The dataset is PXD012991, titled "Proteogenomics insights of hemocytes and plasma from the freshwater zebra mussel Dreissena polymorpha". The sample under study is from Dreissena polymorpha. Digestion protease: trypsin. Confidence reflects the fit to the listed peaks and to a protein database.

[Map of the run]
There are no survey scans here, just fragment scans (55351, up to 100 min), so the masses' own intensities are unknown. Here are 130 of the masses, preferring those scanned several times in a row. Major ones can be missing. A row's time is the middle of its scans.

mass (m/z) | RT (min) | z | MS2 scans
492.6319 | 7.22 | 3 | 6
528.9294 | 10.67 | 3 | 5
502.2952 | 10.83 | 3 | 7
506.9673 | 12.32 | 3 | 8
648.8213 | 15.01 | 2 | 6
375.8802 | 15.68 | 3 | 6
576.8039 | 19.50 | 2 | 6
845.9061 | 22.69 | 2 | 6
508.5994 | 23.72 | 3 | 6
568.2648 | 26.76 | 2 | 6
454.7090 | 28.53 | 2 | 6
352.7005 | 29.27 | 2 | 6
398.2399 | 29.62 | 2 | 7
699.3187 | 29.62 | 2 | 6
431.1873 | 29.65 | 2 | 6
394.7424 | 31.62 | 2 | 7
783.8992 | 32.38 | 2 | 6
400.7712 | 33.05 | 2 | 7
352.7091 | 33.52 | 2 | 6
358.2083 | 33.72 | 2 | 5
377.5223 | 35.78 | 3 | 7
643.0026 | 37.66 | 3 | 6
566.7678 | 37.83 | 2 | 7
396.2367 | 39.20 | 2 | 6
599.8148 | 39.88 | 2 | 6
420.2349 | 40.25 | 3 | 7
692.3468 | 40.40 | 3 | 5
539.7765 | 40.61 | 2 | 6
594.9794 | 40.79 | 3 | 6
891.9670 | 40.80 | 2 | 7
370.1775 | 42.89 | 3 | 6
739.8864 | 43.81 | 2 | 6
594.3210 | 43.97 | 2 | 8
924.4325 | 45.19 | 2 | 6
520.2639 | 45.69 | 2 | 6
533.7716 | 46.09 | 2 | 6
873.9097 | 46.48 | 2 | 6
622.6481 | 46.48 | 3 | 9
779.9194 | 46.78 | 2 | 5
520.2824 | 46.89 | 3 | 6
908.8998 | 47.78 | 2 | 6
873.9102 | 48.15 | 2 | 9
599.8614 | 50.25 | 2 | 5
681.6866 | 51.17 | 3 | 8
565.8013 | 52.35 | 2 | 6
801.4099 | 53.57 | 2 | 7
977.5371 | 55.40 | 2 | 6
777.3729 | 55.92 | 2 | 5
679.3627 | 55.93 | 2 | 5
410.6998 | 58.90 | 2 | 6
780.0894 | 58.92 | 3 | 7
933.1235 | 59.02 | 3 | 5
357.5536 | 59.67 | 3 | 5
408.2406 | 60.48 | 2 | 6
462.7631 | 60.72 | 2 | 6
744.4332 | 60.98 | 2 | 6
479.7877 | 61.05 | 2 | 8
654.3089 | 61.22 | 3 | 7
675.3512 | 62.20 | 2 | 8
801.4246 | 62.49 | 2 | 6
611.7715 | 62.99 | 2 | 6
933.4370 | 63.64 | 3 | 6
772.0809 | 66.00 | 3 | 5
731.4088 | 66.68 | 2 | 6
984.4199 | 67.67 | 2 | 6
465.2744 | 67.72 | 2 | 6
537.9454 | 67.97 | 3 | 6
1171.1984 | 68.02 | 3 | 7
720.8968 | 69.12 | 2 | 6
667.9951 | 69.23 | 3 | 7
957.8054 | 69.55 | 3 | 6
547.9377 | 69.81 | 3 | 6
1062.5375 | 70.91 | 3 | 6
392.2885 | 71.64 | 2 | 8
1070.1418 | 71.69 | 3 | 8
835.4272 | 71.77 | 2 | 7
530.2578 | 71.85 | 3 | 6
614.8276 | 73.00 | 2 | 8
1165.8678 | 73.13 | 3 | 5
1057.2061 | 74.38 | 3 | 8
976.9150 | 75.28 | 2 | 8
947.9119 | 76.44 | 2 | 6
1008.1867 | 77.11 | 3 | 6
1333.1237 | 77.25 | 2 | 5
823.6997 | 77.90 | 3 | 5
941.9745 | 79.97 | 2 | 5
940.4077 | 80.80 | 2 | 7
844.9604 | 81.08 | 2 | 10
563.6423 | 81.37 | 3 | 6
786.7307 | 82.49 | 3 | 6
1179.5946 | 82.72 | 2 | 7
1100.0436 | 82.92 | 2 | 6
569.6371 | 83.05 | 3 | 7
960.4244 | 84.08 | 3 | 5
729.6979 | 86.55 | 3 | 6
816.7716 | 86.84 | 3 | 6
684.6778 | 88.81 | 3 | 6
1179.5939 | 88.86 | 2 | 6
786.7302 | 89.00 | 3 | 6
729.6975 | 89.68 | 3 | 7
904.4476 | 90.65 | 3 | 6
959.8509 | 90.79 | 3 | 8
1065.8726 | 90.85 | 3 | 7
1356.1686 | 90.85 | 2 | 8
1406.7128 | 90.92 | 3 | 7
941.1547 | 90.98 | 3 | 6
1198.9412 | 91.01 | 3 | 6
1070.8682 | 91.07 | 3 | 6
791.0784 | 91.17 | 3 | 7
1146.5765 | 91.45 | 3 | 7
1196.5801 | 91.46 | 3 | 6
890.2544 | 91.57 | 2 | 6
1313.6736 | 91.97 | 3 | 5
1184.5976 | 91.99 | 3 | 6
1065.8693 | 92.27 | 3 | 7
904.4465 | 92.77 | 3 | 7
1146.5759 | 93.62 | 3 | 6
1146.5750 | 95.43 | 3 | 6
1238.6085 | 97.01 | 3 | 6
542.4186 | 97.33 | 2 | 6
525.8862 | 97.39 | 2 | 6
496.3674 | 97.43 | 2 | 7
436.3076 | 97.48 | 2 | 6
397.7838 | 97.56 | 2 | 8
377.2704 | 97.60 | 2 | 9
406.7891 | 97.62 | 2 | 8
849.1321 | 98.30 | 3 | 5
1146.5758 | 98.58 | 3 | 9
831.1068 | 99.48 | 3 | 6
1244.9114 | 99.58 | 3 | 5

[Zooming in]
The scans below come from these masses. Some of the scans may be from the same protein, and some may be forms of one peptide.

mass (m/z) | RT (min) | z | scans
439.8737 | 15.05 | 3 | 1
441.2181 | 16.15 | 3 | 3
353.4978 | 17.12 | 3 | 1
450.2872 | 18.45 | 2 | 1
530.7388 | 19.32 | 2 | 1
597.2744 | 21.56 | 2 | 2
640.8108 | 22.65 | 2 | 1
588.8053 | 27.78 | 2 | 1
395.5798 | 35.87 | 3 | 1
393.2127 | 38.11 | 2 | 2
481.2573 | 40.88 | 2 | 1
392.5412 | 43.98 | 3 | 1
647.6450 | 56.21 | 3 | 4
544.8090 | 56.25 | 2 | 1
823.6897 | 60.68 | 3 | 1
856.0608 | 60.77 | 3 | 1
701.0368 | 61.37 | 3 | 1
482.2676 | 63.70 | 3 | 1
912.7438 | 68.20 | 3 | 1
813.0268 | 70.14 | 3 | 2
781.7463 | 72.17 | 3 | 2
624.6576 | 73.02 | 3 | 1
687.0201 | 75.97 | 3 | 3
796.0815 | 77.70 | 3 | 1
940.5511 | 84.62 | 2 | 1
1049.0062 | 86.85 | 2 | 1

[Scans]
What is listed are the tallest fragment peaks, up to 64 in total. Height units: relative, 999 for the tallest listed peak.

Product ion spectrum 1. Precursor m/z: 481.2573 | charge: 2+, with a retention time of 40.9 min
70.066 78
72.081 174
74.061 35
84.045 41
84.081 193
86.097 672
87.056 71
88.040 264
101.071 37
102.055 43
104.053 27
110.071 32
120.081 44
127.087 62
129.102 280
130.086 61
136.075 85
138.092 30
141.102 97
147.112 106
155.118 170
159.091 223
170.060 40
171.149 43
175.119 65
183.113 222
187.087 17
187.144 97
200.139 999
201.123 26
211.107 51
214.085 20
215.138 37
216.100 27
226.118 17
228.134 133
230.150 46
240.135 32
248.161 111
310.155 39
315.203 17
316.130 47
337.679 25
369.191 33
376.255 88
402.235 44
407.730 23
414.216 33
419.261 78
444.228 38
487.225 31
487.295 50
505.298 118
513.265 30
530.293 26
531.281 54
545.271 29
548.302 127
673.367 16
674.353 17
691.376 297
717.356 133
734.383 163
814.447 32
Match: NLWEK[Carbamyl]TK
Probability: 90%
Runners-up: none in contention
Peak assignments:
* 147.112 = y1
* 248.161 = y2
* 419.261 = y3
* 548.302 = y4
* 734.383 = y5
* 228.134 = b2
* 414.216 = b3
* 129.102 = y1-H2O
* 130.086 = y1-NH3
* 230.150 = y2-H2O
* 402.235 = y3-NH3
* 530.293 = y4-H2O
* 531.281 = y4-NH3
* 717.356 = y5-NH3
* 211.107 = b2-NH3
* 87.056 = a1
* 200.139 = a2
* 316.130 = int(WE)
* 74.061 = imm(T)
* 84.045 = imm(E-H2O)
* 84.081 = imm(K-NH3)
* 86.097 = imm(L/I)
* 102.055 = imm(E)
* 159.091 = imm(W)

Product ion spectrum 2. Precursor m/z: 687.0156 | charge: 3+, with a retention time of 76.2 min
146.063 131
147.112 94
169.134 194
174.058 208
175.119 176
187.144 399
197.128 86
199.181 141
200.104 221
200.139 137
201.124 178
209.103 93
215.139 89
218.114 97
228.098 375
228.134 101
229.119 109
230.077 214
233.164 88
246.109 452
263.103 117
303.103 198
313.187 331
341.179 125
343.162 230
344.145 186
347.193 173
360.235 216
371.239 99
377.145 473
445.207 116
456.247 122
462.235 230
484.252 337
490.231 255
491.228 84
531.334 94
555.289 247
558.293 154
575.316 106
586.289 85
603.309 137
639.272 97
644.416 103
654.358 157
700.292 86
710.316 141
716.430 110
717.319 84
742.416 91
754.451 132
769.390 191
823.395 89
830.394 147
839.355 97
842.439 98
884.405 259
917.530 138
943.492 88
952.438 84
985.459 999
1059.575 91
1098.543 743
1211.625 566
Match: SGTIFDNILITDDVAHAEK
Probability: 99%
Runners-up: none in contention
Peak assignments:
* 147.112 = y1
* 347.193 = y3
* 484.252 = y4
* 555.289 = y5
* 654.358 = y6
* 769.390 = y7
* 884.405 = y8
* 985.459 = y9
* 1098.543 = y10
* 1211.625 = y11
* 246.109 = b3
* 228.098 = b3-H2O
* 341.179 = b4-H2O
* 717.319 = b7-H2O
* 943.492 = b9-H2O
* 218.114 = a3
* 187.144 = int(TI-CO)
* 197.128 = int(TI-H2O)
* 200.139 = int(NI-CO)
* 209.103 = int(AH)
* 215.139 = int(TI)
* 228.134 = int(NI)
* 230.077 = int(DN)
* 263.103 = int(FD)
* 343.162 = int(DNI)
* 377.145 = int(FDN)
* 456.247 = int(DNIL)
* 490.231 = int(IFDN)

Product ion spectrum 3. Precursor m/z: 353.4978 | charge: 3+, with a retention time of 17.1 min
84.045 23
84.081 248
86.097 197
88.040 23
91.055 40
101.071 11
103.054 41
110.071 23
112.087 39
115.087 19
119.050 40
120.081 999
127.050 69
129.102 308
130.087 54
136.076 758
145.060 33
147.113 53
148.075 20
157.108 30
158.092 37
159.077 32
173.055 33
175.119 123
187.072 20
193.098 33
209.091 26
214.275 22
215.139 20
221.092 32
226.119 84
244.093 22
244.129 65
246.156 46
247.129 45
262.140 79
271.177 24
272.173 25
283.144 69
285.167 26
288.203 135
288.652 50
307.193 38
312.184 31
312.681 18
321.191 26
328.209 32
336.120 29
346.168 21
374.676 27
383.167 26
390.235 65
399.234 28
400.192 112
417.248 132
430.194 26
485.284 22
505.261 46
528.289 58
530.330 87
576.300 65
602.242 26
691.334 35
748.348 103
Match: FYGDADKDK
Probability: 99%
Runners-up: none in contention
Peak assignments:
* 147.113 = y1
* 262.140 = y2
* 390.235 = y3
* 505.261 = y4
* 576.300 = y5
* 288.652 = y5 2+
* 691.334 = y6
* 346.168 = y6 2+
* 748.348 = y7
* 374.676 = y7 2+
* 129.102 = y1-H2O
* 130.087 = y1-NH3
* 244.129 = y2-H2O
* 283.144 = a2
* 145.060 = int(GD-CO)
* 159.077 = int(DA-CO)
* 173.055 = int(GD)
* 187.072 = int(DA)
* 193.098 = int(YG-CO)
* 221.092 = int(YG)
* 244.093 = int(GDA)
* 336.120 = int(YGD)
* 430.194 = int(DADK)
* 84.081 = imm(K-NH3)
* 88.040 = imm(D)
* 120.081 = imm(F)
* 136.076 = imm(Y)

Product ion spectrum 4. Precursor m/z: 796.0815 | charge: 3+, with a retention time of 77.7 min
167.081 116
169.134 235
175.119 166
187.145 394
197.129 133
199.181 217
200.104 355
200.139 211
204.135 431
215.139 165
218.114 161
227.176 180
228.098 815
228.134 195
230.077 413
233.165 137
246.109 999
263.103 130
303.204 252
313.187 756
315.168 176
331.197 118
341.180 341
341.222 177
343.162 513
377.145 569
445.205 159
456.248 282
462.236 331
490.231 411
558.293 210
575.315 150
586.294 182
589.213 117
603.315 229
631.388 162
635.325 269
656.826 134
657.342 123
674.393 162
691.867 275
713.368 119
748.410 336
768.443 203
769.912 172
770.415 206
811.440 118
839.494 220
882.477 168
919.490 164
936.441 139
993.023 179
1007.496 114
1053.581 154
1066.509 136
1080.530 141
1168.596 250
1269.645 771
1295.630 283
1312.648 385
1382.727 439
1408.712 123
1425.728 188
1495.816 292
Match: unknown

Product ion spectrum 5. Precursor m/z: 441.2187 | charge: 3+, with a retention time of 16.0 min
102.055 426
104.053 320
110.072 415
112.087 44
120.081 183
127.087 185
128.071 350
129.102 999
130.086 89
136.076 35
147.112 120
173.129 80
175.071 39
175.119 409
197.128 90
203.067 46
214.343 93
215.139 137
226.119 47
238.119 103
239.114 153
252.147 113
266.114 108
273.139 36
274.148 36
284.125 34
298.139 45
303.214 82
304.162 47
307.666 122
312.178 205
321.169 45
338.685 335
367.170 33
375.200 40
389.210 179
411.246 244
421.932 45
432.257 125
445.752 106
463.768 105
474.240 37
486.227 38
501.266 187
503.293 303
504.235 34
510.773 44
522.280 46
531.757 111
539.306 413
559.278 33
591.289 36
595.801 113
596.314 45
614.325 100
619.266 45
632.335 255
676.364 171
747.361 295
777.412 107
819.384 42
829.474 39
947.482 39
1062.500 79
Match: MKDSLDEAERK
Probability: 99%
Runners-up: none in contention
Peak assignments:
* 147.112 = y1
* 303.214 = y2
* 432.257 = y3
* 503.293 = y4
* 252.147 = y4 2+
* 632.335 = y5
* 747.361 = y6
* 947.482 = y8
* 474.240 = y8 2+
* 1062.500 = y9
* 531.757 = y9 2+
* 595.801 = y10 2+
* 129.102 = y1-H2O
* 130.086 = y1-NH3
* 614.325 = y5-H2O
* 307.666 = y5-H2O 2+
* 486.227 = int(EAER)
* 102.055 = imm(E)
* 104.053 = imm(M)
* 112.087 = imm(R-NH3)

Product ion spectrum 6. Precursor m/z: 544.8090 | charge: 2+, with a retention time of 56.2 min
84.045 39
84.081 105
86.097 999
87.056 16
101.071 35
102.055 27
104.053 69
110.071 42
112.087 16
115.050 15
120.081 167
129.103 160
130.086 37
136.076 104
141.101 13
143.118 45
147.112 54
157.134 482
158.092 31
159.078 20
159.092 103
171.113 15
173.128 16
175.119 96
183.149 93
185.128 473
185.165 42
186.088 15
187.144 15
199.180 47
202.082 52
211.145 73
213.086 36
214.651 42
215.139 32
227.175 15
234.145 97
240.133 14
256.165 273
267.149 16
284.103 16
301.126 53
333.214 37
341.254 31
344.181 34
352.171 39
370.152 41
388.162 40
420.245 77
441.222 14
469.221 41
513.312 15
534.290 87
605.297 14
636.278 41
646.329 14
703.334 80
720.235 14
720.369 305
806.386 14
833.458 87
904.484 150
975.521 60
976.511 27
Match: LAAIWNSVSK
Probability: 99%
Runners-up: none in contention
Peak assignments:
* 147.112 = y1
* 234.145 = y2
* 333.214 = y3
* 420.245 = y4
* 534.290 = y5
* 720.369 = y6
* 833.458 = y7
* 904.484 = y8
* 975.521 = y9
* 185.128 = b2
* 256.165 = b3
* 129.103 = y1-H2O
* 130.086 = y1-NH3
* 703.334 = y6-NH3
* 352.171 = y6-NH3 2+
* 157.134 = a2
* 202.082 = int(NS)
* 370.152 = int(WNS-H2O)
* 388.162 = int(WNS)
* 84.081 = imm(K-NH3)
* 86.097 = imm(L/I)
* 87.056 = imm(N)
* 159.092 = imm(W)

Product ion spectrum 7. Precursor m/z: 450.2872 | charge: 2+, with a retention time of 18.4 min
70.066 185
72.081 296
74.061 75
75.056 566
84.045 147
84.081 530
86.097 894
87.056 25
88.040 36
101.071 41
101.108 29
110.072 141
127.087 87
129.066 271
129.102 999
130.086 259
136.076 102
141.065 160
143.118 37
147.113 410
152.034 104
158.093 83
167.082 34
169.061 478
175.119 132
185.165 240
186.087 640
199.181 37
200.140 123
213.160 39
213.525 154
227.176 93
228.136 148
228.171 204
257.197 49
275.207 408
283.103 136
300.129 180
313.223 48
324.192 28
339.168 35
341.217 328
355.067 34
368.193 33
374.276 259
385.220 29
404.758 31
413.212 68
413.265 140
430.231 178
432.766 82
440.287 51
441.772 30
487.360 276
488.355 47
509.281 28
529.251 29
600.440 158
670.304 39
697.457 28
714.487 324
Match: GQNLLVKK
Probability: 99%
Runners-up: none in contention
Peak assignments:
* 147.113 = y1
* 275.207 = y2
* 374.276 = y3
* 487.360 = y4
* 600.440 = y5
* 714.487 = y6
* 186.087 = b2
* 300.129 = b3
* 413.212 = b4
* 129.102 = y1-H2O
* 130.086 = y1-NH3
* 257.197 = y2-H2O
* 697.457 = y6-NH3
* 413.265 = y7-NH3 2+
* 169.061 = b2-NH3
* 283.103 = b3-NH3
* 158.093 = a2
* 385.220 = a4
* 441.772 = parent-NH3 2+
* 185.165 = int(LV-CO)
* 199.181 = int(LL-CO)
* 200.140 = int(NL-CO)
* 213.160 = int(LV)
* 227.176 = int(LL)
* 228.136 = int(NL)
* 228.171 = int(VK)
* 341.217 = int(NLL)
* 440.287 = int(NLLV)
* 72.081 = imm(V)
* 84.045 = imm(Q-NH3)
* 84.081 = imm(K-NH3)
* 86.097 = imm(L/I)
* 87.056 = imm(N)
* 101.071 = imm(Q)
* 101.108 = imm(K)

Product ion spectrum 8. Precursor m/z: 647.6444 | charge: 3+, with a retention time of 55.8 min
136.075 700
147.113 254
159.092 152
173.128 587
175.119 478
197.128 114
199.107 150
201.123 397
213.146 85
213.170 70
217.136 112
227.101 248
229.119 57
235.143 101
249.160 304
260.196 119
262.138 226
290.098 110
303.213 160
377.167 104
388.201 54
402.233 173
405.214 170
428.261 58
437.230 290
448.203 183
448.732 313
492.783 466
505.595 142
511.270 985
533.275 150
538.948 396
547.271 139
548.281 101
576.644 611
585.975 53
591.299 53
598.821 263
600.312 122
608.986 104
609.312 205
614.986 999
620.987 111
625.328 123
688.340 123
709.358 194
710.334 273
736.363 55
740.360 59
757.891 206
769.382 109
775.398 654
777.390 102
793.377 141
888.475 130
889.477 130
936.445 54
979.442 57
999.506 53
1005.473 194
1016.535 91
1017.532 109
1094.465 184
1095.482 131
Match: WIHPEIDNPEYVADDK
Probability: 90%
Runners-up: none in contention
Peak assignments:
* 147.113 = y1
* 262.138 = y2
* 377.167 = y3
* 448.203 = y4
* 547.271 = y5
* 710.334 = y6
* 437.230 = b3
* 1005.473 = b8
* 136.075 = imm(Y)
* 159.092 = imm(W)

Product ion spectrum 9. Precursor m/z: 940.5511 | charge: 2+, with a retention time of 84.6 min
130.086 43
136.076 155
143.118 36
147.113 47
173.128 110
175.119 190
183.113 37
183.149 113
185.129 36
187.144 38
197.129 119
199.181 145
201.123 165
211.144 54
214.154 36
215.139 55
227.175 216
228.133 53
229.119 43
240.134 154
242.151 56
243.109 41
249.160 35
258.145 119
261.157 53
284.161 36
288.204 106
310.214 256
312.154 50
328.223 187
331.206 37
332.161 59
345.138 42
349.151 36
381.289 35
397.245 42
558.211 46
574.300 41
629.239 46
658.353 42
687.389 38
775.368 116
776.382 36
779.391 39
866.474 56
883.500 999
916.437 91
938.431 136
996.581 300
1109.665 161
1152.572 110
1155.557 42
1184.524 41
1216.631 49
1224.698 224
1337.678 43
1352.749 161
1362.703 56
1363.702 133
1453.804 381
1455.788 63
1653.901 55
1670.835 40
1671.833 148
Match: ILTVTQDLLPVLNEVGR
Probability: 99%
Runners-up: none in contention
Peak assignments:
* 175.119 = y1
* 331.206 = y3
* 574.300 = y5
* 687.389 = y6
* 883.500 = y8
* 996.581 = y9
* 1109.665 = y10
* 1224.698 = y11
* 1352.749 = y12
* 1453.804 = y13
* 1653.901 = y15
* 227.175 = b2
* 328.223 = b3
* 866.474 = y8-NH3
* 310.214 = b3-H2O
* 199.181 = a2
* 173.128 = int(TV-CO)
* 183.113 = int(TV-H2O)
* 183.149 = int(LP-CO)
* 187.144 = int(LT-CO)
* 197.129 = int(PV)
* 201.123 = int(TV)
* 211.144 = int(LP)
* 215.139 = int(LT)
* 228.133 = int(LN)
* 229.119 = int(DL)
* 345.138 = int(TQD)

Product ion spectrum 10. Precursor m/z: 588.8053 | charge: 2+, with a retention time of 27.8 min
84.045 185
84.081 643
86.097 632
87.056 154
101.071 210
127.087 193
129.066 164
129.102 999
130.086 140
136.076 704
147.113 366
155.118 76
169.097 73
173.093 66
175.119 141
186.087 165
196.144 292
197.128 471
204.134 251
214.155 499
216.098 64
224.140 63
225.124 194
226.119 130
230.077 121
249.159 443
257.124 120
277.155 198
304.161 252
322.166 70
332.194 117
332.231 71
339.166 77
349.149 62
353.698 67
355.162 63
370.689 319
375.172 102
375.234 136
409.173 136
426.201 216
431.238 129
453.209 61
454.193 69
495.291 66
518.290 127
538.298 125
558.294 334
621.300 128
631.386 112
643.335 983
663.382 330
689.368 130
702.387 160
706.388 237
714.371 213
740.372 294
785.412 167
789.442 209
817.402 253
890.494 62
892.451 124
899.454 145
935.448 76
Match: QIDNPAYK[Carbamyl]GK
Probability: 90%
Runners-up: none in contention
Peak assignments:
* 147.113 = y1
* 204.134 = y2
* 375.234 = y3
* 538.298 = y4
* 706.388 = y6
* 353.698 = y6 2+
* 129.102 = y1-H2O
* 130.086 = y1-NH3
* 689.368 = y6-NH3
* 224.140 = b2-H2O
* 225.124 = b2-NH3
* 339.166 = b3-H2O
* 453.209 = b4-H2O
* 454.193 = b4-NH3
* 621.300 = b6-H2O
* 101.071 = a1
* 214.155 = a2
* 84.045 = imm(Q-NH3)
* 84.081 = imm(K-NH3)
* 86.097 = imm(L/I)
* 87.056 = imm(N)
* 136.076 = imm(Y)

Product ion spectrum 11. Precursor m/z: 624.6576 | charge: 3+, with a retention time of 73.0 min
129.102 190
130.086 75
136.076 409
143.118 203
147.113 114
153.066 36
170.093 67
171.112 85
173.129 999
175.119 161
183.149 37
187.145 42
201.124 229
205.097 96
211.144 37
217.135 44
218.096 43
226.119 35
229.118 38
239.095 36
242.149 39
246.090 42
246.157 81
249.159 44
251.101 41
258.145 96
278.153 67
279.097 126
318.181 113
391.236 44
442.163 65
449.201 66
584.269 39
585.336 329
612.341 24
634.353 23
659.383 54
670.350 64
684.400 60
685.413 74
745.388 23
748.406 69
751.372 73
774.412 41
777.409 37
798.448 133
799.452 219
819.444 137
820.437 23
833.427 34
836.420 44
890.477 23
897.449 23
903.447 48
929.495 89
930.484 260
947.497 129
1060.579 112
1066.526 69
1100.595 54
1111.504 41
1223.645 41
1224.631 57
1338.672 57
Match: SIGIYDYLQANKDLMK
Probability: 99%
Runners-up: none in contention
Peak assignments:
* 147.113 = y1
* 278.153 = y2
* 391.236 = y3
* 634.353 = y5
* 748.406 = y6
* 819.444 = y7
* 947.497 = y8
* 1060.579 = y9
* 1223.645 = y10
* 1338.672 = y11
* 751.372 = y12 2+
* 836.420 = y14 2+
* 201.124 = b2
* 258.145 = b3
* 129.102 = y1-H2O
* 130.086 = y1-NH3
* 929.495 = y8-H2O
* 173.129 = a2
* 143.118 = int(IG-CO)
* 171.112 = int(IG)
* 229.118 = int(DL)
* 242.149 = int(LQ)
* 251.101 = int(YD-CO)
* 279.097 = int(YD)
* 442.163 = int(YDY)
* 449.201 = int(GIYD)
* 136.076 = imm(Y)

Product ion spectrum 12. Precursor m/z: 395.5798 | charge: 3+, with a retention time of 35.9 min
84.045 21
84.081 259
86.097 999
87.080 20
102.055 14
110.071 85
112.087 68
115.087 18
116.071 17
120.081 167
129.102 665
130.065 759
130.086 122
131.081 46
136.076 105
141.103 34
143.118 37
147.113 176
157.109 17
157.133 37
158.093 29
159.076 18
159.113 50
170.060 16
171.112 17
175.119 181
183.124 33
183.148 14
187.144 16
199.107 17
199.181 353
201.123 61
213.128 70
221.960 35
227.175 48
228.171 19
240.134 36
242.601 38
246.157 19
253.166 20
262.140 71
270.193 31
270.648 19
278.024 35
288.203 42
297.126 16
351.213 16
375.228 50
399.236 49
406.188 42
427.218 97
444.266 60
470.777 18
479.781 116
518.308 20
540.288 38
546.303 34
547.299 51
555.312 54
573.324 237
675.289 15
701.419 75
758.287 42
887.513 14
Match: LIASVKPTLDK
Probability: 99%
Runners-up: none in contention
Peak assignments:
* 147.113 = y1
* 262.140 = y2
* 375.228 = y3
* 573.324 = y5
* 701.419 = y6
* 351.213 = y6 2+
* 887.513 = y8
* 444.266 = y8 2+
* 479.781 = y9 2+
* 227.175 = b2
* 129.102 = y1-H2O
* 130.086 = y1-NH3
* 555.312 = y5-H2O
* 470.777 = y9-H2O 2+
* 199.181 = a2
* 131.081 = int(AS-CO)
* 159.076 = int(AS)
* 171.112 = int(PT-CO)
* 199.107 = int(PT)
* 228.171 = int(VK)
* 427.218 = int(PTLD)
* 84.081 = imm(K-NH3)
* 86.097 = imm(L/I)

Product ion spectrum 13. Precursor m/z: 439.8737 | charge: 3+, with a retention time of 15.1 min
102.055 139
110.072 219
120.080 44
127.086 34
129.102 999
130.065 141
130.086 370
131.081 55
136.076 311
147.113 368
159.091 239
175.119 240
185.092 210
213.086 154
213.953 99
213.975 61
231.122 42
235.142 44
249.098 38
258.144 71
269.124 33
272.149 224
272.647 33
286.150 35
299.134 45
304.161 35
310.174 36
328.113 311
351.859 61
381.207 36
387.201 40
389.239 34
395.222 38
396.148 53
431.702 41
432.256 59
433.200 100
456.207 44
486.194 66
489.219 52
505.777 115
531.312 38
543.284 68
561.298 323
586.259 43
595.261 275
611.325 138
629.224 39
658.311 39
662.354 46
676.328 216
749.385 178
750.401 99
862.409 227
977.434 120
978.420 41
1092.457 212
Match: KPDDWDEREK
Probability: 99%
Runners-up: none in contention
Peak assignments:
* 147.113 = y1
* 432.256 = y3
* 561.298 = y4
* 676.328 = y5
* 862.409 = y6
* 431.702 = y6 2+
* 977.434 = y7
* 489.219 = y7 2+
* 1092.457 = y8
* 595.261 = y9 2+
* 456.207 = b4
* 586.259 = b9 2+
* 129.102 = y1-H2O
* 130.086 = y1-NH3
* 258.144 = y2-H2O
* 543.284 = y4-H2O
* 272.149 = y4-H2O 2+
* 658.311 = y5-H2O
* 185.092 = int(PD-CO)
* 213.086 = int(PD)
* 286.150 = int(ER)
* 328.113 = int(PDD)
* 629.224 = int(PDDWD)
* 102.055 = imm(E)
* 159.091 = imm(W)

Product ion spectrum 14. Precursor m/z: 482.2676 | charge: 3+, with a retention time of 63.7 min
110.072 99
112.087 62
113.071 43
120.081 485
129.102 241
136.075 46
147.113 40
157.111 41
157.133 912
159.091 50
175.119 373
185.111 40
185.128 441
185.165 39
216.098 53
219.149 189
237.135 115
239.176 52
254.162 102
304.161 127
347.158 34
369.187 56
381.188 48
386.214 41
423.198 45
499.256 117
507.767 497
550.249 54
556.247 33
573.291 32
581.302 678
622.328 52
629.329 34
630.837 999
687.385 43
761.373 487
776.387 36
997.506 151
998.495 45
Match: ALVFPRPFMPNR
Probability: 99%
Runners-up: none in contention
Peak assignments:
* 175.119 = y1
* 386.214 = y3
* 761.373 = y6
* 381.188 = y6 2+
* 507.767 = y8 2+
* 581.302 = y9 2+
* 630.837 = y10 2+
* 687.385 = y11 2+
* 185.128 = b2
* 369.187 = y3-NH3
* 997.506 = y8-NH3
* 499.256 = y8-NH3 2+
* 622.328 = y10-NH3 2+
* 157.133 = a2
* 254.162 = int(PR)
* 112.087 = imm(R-NH3)
* 120.081 = imm(F)

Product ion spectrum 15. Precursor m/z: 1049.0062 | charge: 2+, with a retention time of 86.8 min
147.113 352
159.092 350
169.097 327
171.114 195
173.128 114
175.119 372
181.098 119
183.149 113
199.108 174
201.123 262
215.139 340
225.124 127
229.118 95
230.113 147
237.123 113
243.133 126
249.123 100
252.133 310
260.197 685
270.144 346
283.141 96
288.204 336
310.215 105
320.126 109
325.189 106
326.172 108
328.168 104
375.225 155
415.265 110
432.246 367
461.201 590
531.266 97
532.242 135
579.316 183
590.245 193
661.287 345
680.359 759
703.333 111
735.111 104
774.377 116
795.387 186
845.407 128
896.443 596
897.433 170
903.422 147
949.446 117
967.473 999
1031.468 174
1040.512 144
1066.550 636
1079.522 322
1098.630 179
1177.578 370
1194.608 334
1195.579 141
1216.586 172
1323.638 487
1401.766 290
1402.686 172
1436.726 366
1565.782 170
Match: APTFDELEQVATDTFGDLK
Probability: 99%
Runners-up: none in contention
Peak assignments:
* 147.113 = y1
* 260.197 = y2
* 375.225 = y3
* 432.246 = y4
* 579.316 = y5
* 680.359 = y6
* 795.387 = y7
* 896.443 = y8
* 967.473 = y9
* 1066.550 = y10
* 1194.608 = y11
* 1323.638 = y12
* 1436.726 = y13
* 1565.782 = y14
* 169.097 = b2
* 270.144 = b3
* 532.242 = b5
* 661.287 = b6
* 774.377 = b7
* 903.422 = b8
* 1031.468 = b9
* 949.446 = y9-H2O
* 1177.578 = y11-NH3
* 252.133 = b3-H2O
* 1040.512 = parent-NH3 2+
* 171.114 = int(VA)
* 181.098 = int(PT-H2O)
* 199.108 = int(PT)
* 201.123 = int(DL-CO)
* 215.139 = int(EL-CO)
* 225.124 = int(EL-H2O)
* 229.118 = int(DL)
* 243.133 = int(EL)
* 249.123 = int(TF)
* 320.126 = int(FGD)
* 461.201 = int(PTFD)
* 590.245 = int(PTFDE)
* 703.333 = int(PTFDEL)

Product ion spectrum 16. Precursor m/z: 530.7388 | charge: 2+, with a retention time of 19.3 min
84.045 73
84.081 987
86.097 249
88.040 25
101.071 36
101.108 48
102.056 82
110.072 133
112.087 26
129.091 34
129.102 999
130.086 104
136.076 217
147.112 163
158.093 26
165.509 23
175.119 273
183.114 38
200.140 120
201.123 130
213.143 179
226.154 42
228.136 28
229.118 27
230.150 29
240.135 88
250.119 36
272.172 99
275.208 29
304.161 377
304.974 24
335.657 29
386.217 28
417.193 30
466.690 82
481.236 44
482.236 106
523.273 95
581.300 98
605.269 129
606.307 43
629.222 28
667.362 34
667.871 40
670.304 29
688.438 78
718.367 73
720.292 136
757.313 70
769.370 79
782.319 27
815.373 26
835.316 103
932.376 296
Relative to scan 13, this peptide measures about 257.14 Da lighter. Shifted by that mass: that scan's y3 to 175.119 (y1 here), y4 to 304.161 (y2 here), y6 to 605.269 (y4 here), y7 to 720.292 (y5 here), y8 to 835.316 (y6 here).
Match: KPDDWDER
Probability: 99%
Runners-up: none in contention
Peak assignments:
* 175.119 = y1
* 304.161 = y2
* 605.269 = y4
* 720.292 = y5
* 835.316 = y6
* 932.376 = y7
* 466.690 = y7 2+
* 226.154 = b2
* 757.313 = b6
* 158.093 = y1-NH3
* 101.108 = a1
* 629.222 = int(PDDWD)
* 84.045 = imm(E-H2O)
* 84.081 = imm(K-NH3)
* 88.040 = imm(D)
* 102.056 = imm(E)
* 112.087 = imm(R-NH3)

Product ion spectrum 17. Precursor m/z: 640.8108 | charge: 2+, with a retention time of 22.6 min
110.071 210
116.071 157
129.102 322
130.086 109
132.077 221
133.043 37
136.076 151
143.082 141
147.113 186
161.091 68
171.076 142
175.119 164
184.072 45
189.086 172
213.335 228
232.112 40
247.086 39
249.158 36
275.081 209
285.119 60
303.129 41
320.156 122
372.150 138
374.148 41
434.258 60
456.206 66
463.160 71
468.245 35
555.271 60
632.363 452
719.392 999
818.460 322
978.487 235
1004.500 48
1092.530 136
Match: STNC[Carbamidomethyl]VSPTSTVK
Probability: 99%
Runners-up: none in contention
Peak assignments:
* 147.113 = y1
* 434.258 = y4
* 632.363 = y6
* 719.392 = y7
* 818.460 = y8
* 978.487 = y9
* 1092.530 = y10
* 189.086 = b2
* 303.129 = b3
* 463.160 = b4
* 129.102 = y1-H2O
* 130.086 = y1-NH3
* 171.076 = b2-H2O
* 285.119 = b3-H2O
* 161.091 = a2
* 247.086 = int(NC[Carbamidomethyl]-CO)
* 275.081 = int(NC[Carbamidomethyl])
* 374.148 = int(NC[Carbamidomethyl]V)
* 133.043 = imm(C(cam))

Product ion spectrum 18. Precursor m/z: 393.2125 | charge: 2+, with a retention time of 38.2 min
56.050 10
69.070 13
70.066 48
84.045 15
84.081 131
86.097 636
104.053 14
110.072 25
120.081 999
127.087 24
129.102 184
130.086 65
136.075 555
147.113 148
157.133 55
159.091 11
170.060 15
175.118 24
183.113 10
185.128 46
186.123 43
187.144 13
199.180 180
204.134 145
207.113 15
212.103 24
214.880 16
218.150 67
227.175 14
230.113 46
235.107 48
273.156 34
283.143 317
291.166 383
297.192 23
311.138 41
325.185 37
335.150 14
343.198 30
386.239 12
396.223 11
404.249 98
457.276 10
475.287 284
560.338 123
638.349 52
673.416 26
Match: FYALSGK
Probability: 99%
Runners-up: none in contention
Peak assignments:
* 147.113 = y1
* 204.134 = y2
* 291.166 = y3
* 404.249 = y4
* 475.287 = y5
* 638.349 = y6
* 311.138 = b2
* 129.102 = y1-H2O
* 130.086 = y1-NH3
* 186.123 = y2-H2O
* 273.156 = y3-H2O
* 386.239 = y4-H2O
* 457.276 = y5-H2O
* 283.143 = a2
* 157.133 = int(AL-CO)
* 185.128 = int(AL)
* 207.113 = int(YA-CO)
* 235.107 = int(YA)
* 84.081 = imm(K-NH3)
* 86.097 = imm(L/I)
* 120.081 = imm(F)
* 136.075 = imm(Y)

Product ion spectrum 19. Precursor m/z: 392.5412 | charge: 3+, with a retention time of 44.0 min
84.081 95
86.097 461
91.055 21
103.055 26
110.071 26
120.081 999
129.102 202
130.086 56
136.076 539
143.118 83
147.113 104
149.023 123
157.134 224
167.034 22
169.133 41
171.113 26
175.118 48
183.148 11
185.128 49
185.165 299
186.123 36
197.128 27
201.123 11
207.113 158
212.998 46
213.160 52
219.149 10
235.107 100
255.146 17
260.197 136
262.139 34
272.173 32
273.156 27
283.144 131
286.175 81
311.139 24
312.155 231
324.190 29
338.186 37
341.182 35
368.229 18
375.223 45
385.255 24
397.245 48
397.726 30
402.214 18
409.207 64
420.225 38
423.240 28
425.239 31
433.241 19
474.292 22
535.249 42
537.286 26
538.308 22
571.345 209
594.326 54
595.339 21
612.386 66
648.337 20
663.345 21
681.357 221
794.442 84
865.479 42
Against scan 18, this peptide measures about 390.19 Da heavier. The peaks in common include scan 18's b2 and y1. Moved by the same mass: that scan's y2 to 594.326 (y5 here), y3 to 681.357 (y6 here), y4 to 794.442 (y7 here), y5 to 865.479 (y8 here).
Match: FYALSGKFDK
Probability: 99%
Runners-up: none in contention
Peak assignments:
* 147.113 = y1
* 262.139 = y2
* 409.207 = y3
* 594.326 = y5
* 681.357 = y6
* 341.182 = y6 2+
* 794.442 = y7
* 397.726 = y7 2+
* 865.479 = y8
* 433.241 = y8 2+
* 311.139 = b2
* 129.102 = y1-H2O
* 130.086 = y1-NH3
* 663.345 = y6-H2O
* 283.144 = a2
* 157.134 = int(AL-CO)
* 185.128 = int(AL)
* 186.123 = int(GK)
* 201.123 = int(LS)
* 207.113 = int(YA-CO)
* 235.107 = int(YA)
* 255.146 = int(SGK-H2O)
* 273.156 = int(SGK)
* 420.225 = int(SGKF)
* 84.081 = imm(K-NH3)
* 86.097 = imm(L/I)
* 120.081 = imm(F)
* 136.076 = imm(Y)

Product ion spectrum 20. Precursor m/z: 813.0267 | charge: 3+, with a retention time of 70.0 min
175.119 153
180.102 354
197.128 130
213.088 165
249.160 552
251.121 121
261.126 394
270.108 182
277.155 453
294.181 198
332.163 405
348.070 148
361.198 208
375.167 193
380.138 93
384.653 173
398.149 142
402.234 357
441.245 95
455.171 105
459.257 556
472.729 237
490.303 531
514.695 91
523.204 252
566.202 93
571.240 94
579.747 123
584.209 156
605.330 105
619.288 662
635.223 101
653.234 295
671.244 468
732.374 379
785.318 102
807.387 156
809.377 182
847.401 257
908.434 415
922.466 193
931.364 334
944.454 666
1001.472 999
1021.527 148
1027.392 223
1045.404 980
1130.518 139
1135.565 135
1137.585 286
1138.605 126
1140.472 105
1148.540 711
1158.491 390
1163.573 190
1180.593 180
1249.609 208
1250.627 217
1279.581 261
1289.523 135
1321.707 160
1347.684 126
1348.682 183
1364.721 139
Match: EMHGESPYNIMFGPDIC[Carbamidomethyl]GPGTK
Probability: 99%
Runners-up: none in contention
Peak assignments:
* 402.234 = y4
* 459.257 = y5
* 619.288 = y6
* 732.374 = y7
* 847.401 = y8
* 944.454 = y9
* 472.729 = y9 2+
* 1001.472 = y10
* 1148.540 = y11
* 1279.581 = y12
* 398.149 = b3
* 455.171 = b4
* 584.209 = b5
* 671.244 = b6
* 384.653 = b7 2+
* 931.364 = b8
* 1045.404 = b9
* 523.204 = b9 2+
* 1158.491 = b10
* 579.747 = b10 2+
* 1289.523 = b11
* 441.245 = y5-H2O
* 380.138 = b3-H2O
* 566.202 = b5-H2O
* 653.234 = b6-H2O
* 1027.392 = b9-H2O
* 514.695 = b9-NH3 2+
* 1140.472 = b10-H2O
* 571.240 = b10-NH3 2+
* 213.088 = int(PD)
* 270.108 = int(GPD)
* 375.167 = int(PYN)

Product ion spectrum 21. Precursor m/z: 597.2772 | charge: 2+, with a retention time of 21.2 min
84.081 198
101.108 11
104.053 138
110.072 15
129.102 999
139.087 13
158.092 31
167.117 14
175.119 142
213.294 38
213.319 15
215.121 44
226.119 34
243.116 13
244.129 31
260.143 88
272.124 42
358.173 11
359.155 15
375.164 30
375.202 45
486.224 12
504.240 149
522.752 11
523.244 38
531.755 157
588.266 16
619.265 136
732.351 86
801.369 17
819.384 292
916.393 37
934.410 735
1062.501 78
Against scan 5, the neutral mass is about 128.09 Da lighter. Shifted by that mass: that scan's y2 to 175.119 (y1 here), y4 to 375.202 (y3 here), y5 to 504.240 (y4 here), y6 to 619.265 (y5 here), y8 to 819.384 (y7 here).
Match: MKDSLDEAER
Probability: 99%
Runners-up: none in contention
Peak assignments:
* 175.119 = y1
* 375.202 = y3
* 504.240 = y4
* 619.265 = y5
* 732.351 = y6
* 819.384 = y7
* 934.410 = y8
* 1062.501 = y9
* 531.755 = y9 2+
* 260.143 = b2
* 375.164 = b3
* 158.092 = y1-NH3
* 358.173 = y3-NH3
* 486.224 = y4-H2O
* 801.369 = y7-H2O
* 916.393 = y8-H2O
* 522.752 = y9-H2O 2+
* 523.244 = y9-NH3 2+
* 243.116 = b2-NH3
* 588.266 = parent-H2O 2+
* 244.129 = int(KD)
* 84.081 = imm(K-NH3)
* 101.108 = imm(K)
* 104.053 = imm(M)

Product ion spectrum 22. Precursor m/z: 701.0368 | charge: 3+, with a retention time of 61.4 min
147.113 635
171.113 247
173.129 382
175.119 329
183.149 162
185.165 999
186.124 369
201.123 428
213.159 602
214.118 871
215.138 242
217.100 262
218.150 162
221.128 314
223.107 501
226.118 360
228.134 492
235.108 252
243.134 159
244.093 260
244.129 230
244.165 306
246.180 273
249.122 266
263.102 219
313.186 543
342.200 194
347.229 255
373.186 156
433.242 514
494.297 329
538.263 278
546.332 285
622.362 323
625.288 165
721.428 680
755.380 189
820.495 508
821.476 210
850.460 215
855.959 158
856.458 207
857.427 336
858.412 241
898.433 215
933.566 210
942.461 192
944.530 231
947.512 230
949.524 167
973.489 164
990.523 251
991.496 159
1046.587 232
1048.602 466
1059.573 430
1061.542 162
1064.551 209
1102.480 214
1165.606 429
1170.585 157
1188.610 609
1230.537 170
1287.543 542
Match: FDKFSNEGKDLVVQFTVK
Probability: 99%
Runners-up: none in contention
Peak assignments:
* 147.113 = y1
* 246.180 = y2
* 347.229 = y3
* 494.297 = y4
* 622.362 = y5
* 721.428 = y6
* 820.495 = y7
* 933.566 = y8
* 1048.602 = y9
* 855.959 = y15 2+
* 263.102 = b2
* 538.263 = b4
* 625.288 = b5
* 373.186 = b3-H2O
* 235.108 = a2
* 856.458 = y15 2+ isotope

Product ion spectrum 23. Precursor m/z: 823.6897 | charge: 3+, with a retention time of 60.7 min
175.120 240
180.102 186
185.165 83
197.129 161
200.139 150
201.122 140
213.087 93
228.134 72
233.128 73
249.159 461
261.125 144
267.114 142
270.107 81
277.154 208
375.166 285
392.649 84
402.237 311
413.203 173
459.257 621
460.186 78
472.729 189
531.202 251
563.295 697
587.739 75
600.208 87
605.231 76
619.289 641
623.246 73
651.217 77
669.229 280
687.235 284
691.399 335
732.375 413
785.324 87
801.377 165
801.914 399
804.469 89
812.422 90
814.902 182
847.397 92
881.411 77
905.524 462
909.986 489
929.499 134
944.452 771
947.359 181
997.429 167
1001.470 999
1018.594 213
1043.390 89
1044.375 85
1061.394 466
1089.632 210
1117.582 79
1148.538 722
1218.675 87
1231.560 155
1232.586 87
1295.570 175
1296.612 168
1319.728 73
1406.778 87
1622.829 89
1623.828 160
Relative to scan 20, the neutral mass is about 31.99 Da heavier. The peaks in common include scan 20's y5, y6, y7, y8, y9, y9 2+, y10 and y11.
Match: EM[Oxidation]HGESPYNIM[Oxidation]FGPDIC[Carbamidomethyl]GPGTK
Probability: 99%
Runners-up: none in contention
Peak assignments:
* 402.237 = y4
* 459.257 = y5
* 619.289 = y6
* 732.375 = y7
* 847.397 = y8
* 944.452 = y9
* 472.729 = y9 2+
* 1001.470 = y10
* 1148.538 = y11
* 1295.570 = y12
* 600.208 = b5
* 687.235 = b6
* 392.649 = b7 2+
* 947.359 = b8
* 1061.394 = b9
* 531.202 = b9 2+
* 587.739 = b10 2+
* 213.087 = b2-CH4SO
* 623.246 = b6-CH4SO
* 669.229 = b6-H2O
* 1043.390 = b9-H2O
* 1044.375 = b9-NH3
* 200.139 = int(NI-CO)
* 228.134 = int(NI)
* 233.128 = int(PY-CO)
* 261.125 = int(PY)
* 270.107 = int(GPD)
* 375.166 = int(PYN)

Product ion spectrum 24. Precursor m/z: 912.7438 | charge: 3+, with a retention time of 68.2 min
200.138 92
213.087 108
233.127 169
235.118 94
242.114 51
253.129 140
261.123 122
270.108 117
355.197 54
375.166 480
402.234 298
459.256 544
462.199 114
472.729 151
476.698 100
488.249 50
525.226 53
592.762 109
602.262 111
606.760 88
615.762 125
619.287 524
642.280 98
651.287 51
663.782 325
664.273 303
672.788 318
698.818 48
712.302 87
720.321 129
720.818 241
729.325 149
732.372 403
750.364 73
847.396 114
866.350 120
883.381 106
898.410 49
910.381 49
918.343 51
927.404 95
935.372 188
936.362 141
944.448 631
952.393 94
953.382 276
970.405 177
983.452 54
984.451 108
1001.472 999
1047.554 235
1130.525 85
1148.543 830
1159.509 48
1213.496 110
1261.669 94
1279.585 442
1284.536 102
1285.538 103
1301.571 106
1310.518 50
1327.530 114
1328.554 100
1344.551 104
Compared with scan 20, the neutral mass is about 299.15 Da heavier. Shared peaks include scan 20's y6, y7, y8, y9, y9 2+, y10, y11 and y12. Shifted by that mass, divided by the ion's charge: that scan's b6 to 970.405 (b8 here), b9 to 1344.551 (b11 here), b9 2+ to 672.788 (b11 2+ here), b10 2+ to 729.325 (b12 2+ here).
Match: QK[Carbamyl]EMHGESPYNIMFGPDIC[Carbamidomethyl]GPGTK
Probability: 90%
Runners-up: none in contention
Peak assignments:
* 402.234 = y4
* 459.256 = y5
* 619.287 = y6
* 732.372 = y7
* 847.396 = y8
* 944.448 = y9
* 472.729 = y9 2+
* 1001.472 = y10
* 1148.543 = y11
* 1279.585 = y12
* 883.381 = b7
* 970.405 = b8
* 615.762 = b10 2+
* 1344.551 = b11
* 672.788 = b11 2+
* 729.325 = b12 2+
* 602.262 = y6-NH3
* 983.452 = y10-H2O
* 984.451 = y10-NH3
* 1130.525 = y11-H2O
* 866.350 = b7-NH3
* 952.393 = b8-H2O
* 953.382 = b8-NH3
* 476.698 = b8-H2O 2+
* 525.226 = b9-H2O 2+
* 1213.496 = b10-NH3
* 606.760 = b10-H2O 2+
* 1327.530 = b11-NH3
* 663.782 = b11-H2O 2+
* 664.273 = b11-NH3 2+
* 720.321 = b12-H2O 2+
* 720.818 = b12-NH3 2+
* 213.087 = int(PD)
* 233.127 = int(PY-CO)
* 261.123 = int(PY)
* 270.108 = int(GPD)
* 375.166 = int(PYN)
* 462.199 = int(SPYN)
* 488.249 = int(PYNI)

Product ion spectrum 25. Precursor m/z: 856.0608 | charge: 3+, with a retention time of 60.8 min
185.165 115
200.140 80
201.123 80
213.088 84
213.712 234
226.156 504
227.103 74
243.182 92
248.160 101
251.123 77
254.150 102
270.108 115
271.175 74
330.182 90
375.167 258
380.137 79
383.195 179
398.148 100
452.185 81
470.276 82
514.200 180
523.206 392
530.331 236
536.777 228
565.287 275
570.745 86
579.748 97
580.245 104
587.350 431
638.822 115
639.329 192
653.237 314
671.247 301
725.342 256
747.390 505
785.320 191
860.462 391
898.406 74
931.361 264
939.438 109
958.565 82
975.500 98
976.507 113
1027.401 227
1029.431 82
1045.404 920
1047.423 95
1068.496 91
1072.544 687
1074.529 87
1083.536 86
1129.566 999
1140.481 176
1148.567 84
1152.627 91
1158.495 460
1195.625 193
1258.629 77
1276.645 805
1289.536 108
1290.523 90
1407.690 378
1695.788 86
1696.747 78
Match: EMHGESPYNIMFGPDIC[Carbamidomethyl]GPGTKK with an M+1 precursor
Probability: 99%
Runners-up: none in contention
Peak assignments:
* 530.331 = y5
* 587.350 = y6
* 747.390 = y7
* 860.462 = y8
* 975.500 = y9
* 1072.544 = y10
* 536.777 = y10 2+
* 1129.566 = y11
* 565.287 = y11 2+
* 1276.645 = y12
* 638.822 = y12 2+
* 1407.690 = y13
* 398.148 = b3
* 671.247 = b6
* 931.361 = b8
* 1045.404 = b9
* 523.206 = b9 2+
* 1158.495 = b10
* 579.748 = b10 2+
* 1289.536 = b11
* 1258.629 = y12-H2O
* 939.438 = y17-NH3 2+
* 380.137 = b3-H2O
* 653.237 = b6-H2O
* 1027.401 = b9-H2O
* 514.200 = b9-H2O 2+
* 1140.481 = b10-H2O
* 570.745 = b10-H2O 2+
* 213.088 = int(PD)
* 270.108 = int(GPD)
* 375.167 = int(PYN)
* 383.195 = int(GPDI)
* 580.245 = b10 2+ isotope
* 639.329 = y12 2+ isotope
* 976.507 = y9 isotope

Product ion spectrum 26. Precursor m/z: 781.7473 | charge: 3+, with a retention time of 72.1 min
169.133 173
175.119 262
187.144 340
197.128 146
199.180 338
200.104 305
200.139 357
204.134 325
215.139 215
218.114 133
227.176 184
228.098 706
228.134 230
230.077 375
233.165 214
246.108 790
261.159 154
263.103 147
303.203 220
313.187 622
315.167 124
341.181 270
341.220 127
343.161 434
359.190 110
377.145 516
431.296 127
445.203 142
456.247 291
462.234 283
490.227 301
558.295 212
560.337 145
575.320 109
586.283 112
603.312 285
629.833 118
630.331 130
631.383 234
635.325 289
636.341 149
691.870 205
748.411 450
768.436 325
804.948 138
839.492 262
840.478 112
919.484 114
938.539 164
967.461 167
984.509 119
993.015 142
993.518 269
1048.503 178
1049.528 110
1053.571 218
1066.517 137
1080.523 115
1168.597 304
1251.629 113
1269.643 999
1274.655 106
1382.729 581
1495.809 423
Against scan 2, the neutral mass is about 284.20 Da heavier. Shared peaks include that scan's b3. Shifted by that mass: scan 2's y1 to 431.296 (y4 here), y3 to 631.383 (y6 here), y4 to 768.436 (y7 here), y6 to 938.539 (y9 here), y7 to 1053.571 (y10 here).
Match: SGTIFDNILITDDVAHAEKVGK
Probability: 99%
Runners-up: none in contention
Peak assignments:
* 204.134 = y2
* 303.203 = y3
* 431.296 = y4
* 560.337 = y5
* 631.383 = y6
* 768.436 = y7
* 938.539 = y9
* 1053.571 = y10
* 1168.597 = y11
* 1269.643 = y12
* 635.325 = y12 2+
* 1382.729 = y13
* 691.870 = y13 2+
* 1495.809 = y14
* 748.411 = y14 2+
* 804.948 = y15 2+
* 919.484 = y17 2+
* 993.015 = y18 2+
* 246.108 = b3
* 359.190 = b4
* 1251.629 = y12-H2O
* 984.509 = y18-NH3 2+
* 228.098 = b3-H2O
* 341.181 = b4-H2O
* 218.114 = a3
* 187.144 = int(TI-CO)
* 197.128 = int(TI-H2O)
* 199.180 = int(IL-CO)
* 200.139 = int(NI-CO)
* 215.139 = int(TI)
* 227.176 = int(IL)
* 228.134 = int(NI)
* 230.077 = int(DN)
* 233.165 = int(IF-CO)
* 261.159 = int(IF)
* 263.103 = int(FD)
* 341.220 = int(NIL)
* 343.161 = int(DNI)
* 377.145 = int(FDN)
* 456.247 = int(DNIL)
* 490.227 = int(IFDN)
* 993.518 = y18 2+ isotope

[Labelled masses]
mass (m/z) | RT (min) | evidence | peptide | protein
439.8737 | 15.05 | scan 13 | KPDDWDEREK | Calreticulin (A0A9D4RI67)
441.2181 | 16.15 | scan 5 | MKDSLDEAERK | Calreticulin (A0A9D4RI67)
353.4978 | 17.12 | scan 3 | FYGDADKDK | Calreticulin (A0A9D4RI67)
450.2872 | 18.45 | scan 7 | GQNLLVKK | Calreticulin (A0A9D4RI67)
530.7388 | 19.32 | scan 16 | KPDDWDER | Calreticulin (A0A9D4RI67)
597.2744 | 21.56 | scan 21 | MKDSLDEAER | Calreticulin (A0A9D4RI67)
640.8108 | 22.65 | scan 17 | STNC[Carbamidomethyl]VSPTSTVK | SUEL-type lectin domain-containing protein (A0A9D4L9P8)
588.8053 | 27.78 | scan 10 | QIDNPAYK[Carbamyl]GK | Calreticulin (A0A9D4RI67)
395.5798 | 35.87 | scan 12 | LIASVKPTLDK | Cytochrome c oxidase subunit 5A, mitochondrial (A0A9D4KLI5)
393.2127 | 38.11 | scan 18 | FYALSGK | Calreticulin (A0A9D4RI67)
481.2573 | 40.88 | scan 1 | NLWEK[Carbamyl]TK | Calreticulin (A0A9D4RI67)
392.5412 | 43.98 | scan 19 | FYALSGKFDK | Calreticulin (A0A9D4RI67)
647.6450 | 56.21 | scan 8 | WIHPEIDNPEYVADDK | Calreticulin (A0A9D4RI67)
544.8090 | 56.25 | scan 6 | LAAIWNSVSK | Uncharacterized protein (A0A9D4LZK1)
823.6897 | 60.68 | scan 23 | EM[Oxidation]HGESPYNIM[Oxidation]FGPDIC[Carbamidomethyl]GPGTK | Calreticulin (A0A9D4RI67)
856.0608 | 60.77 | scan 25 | EMHGESPYNIMFGPDIC[Carbamidomethyl]GPGTKK with an M+1 precursor | Calreticulin (A0A9D4RI67)
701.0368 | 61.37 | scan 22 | FDKFSNEGKDLVVQFTVK | Calreticulin (A0A9D4RI67)
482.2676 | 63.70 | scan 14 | ALVFPRPFMPNR | Uncharacterized protein (A0A9D4LZK1)
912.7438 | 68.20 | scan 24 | QK[Carbamyl]EMHGESPYNIMFGPDIC[Carbamidomethyl]GPGTK | Calreticulin (A0A9D4RI67)
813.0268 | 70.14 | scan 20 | EMHGESPYNIMFGPDIC[Carbamidomethyl]GPGTK | Calreticulin (A0A9D4RI67)
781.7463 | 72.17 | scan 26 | SGTIFDNILITDDVAHAEKVGK | Calreticulin (A0A9D4RI67)
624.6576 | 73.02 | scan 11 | SIGIYDYLQANKDLMK | Cytochrome c oxidase subunit 5A, mitochondrial (A0A9D4KLI5)
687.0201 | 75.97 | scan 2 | SGTIFDNILITDDVAHAEK | Calreticulin (A0A9D4RI67)
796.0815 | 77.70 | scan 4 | unassigned | -
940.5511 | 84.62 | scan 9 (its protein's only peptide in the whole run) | ILTVTQDLLPVLNEVGR | Uncharacterized protein (A0A9D4HB16) (rests on one peptide)
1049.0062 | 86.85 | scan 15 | APTFDELEQVATDTFGDLK | Uncharacterized protein (A0A9D4LZK1)

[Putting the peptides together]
- Scans 1, 2, 3, 5, 7, 8, 10, 13, 16, 18, 19, 20, 21, 22, 23, 24, 25 and 26: 17 peptides of Calreticulin (DPMN_030533, A0A9D4RI67). These scans cover residues 57-65, 75-99, 120-144, 153-160, 216-225, 280-305, 324-352 and 358-368 of its 416 residues.
- Scans 6, 14 and 15: 3 peptides of Uncharacterized protein (DPMN_029932, A0A9D4LZK1). These scans cover residues 63-81, 548-559 and 583-592 of its 932 residues.
- Scans 11 and 12: 2 peptides of Cytochrome c oxidase subunit 5A, mitochondrial (DPMN_114715, A0A9D4KLI5). These scans cover residues 34-49 and 117-127 of its 162 residues.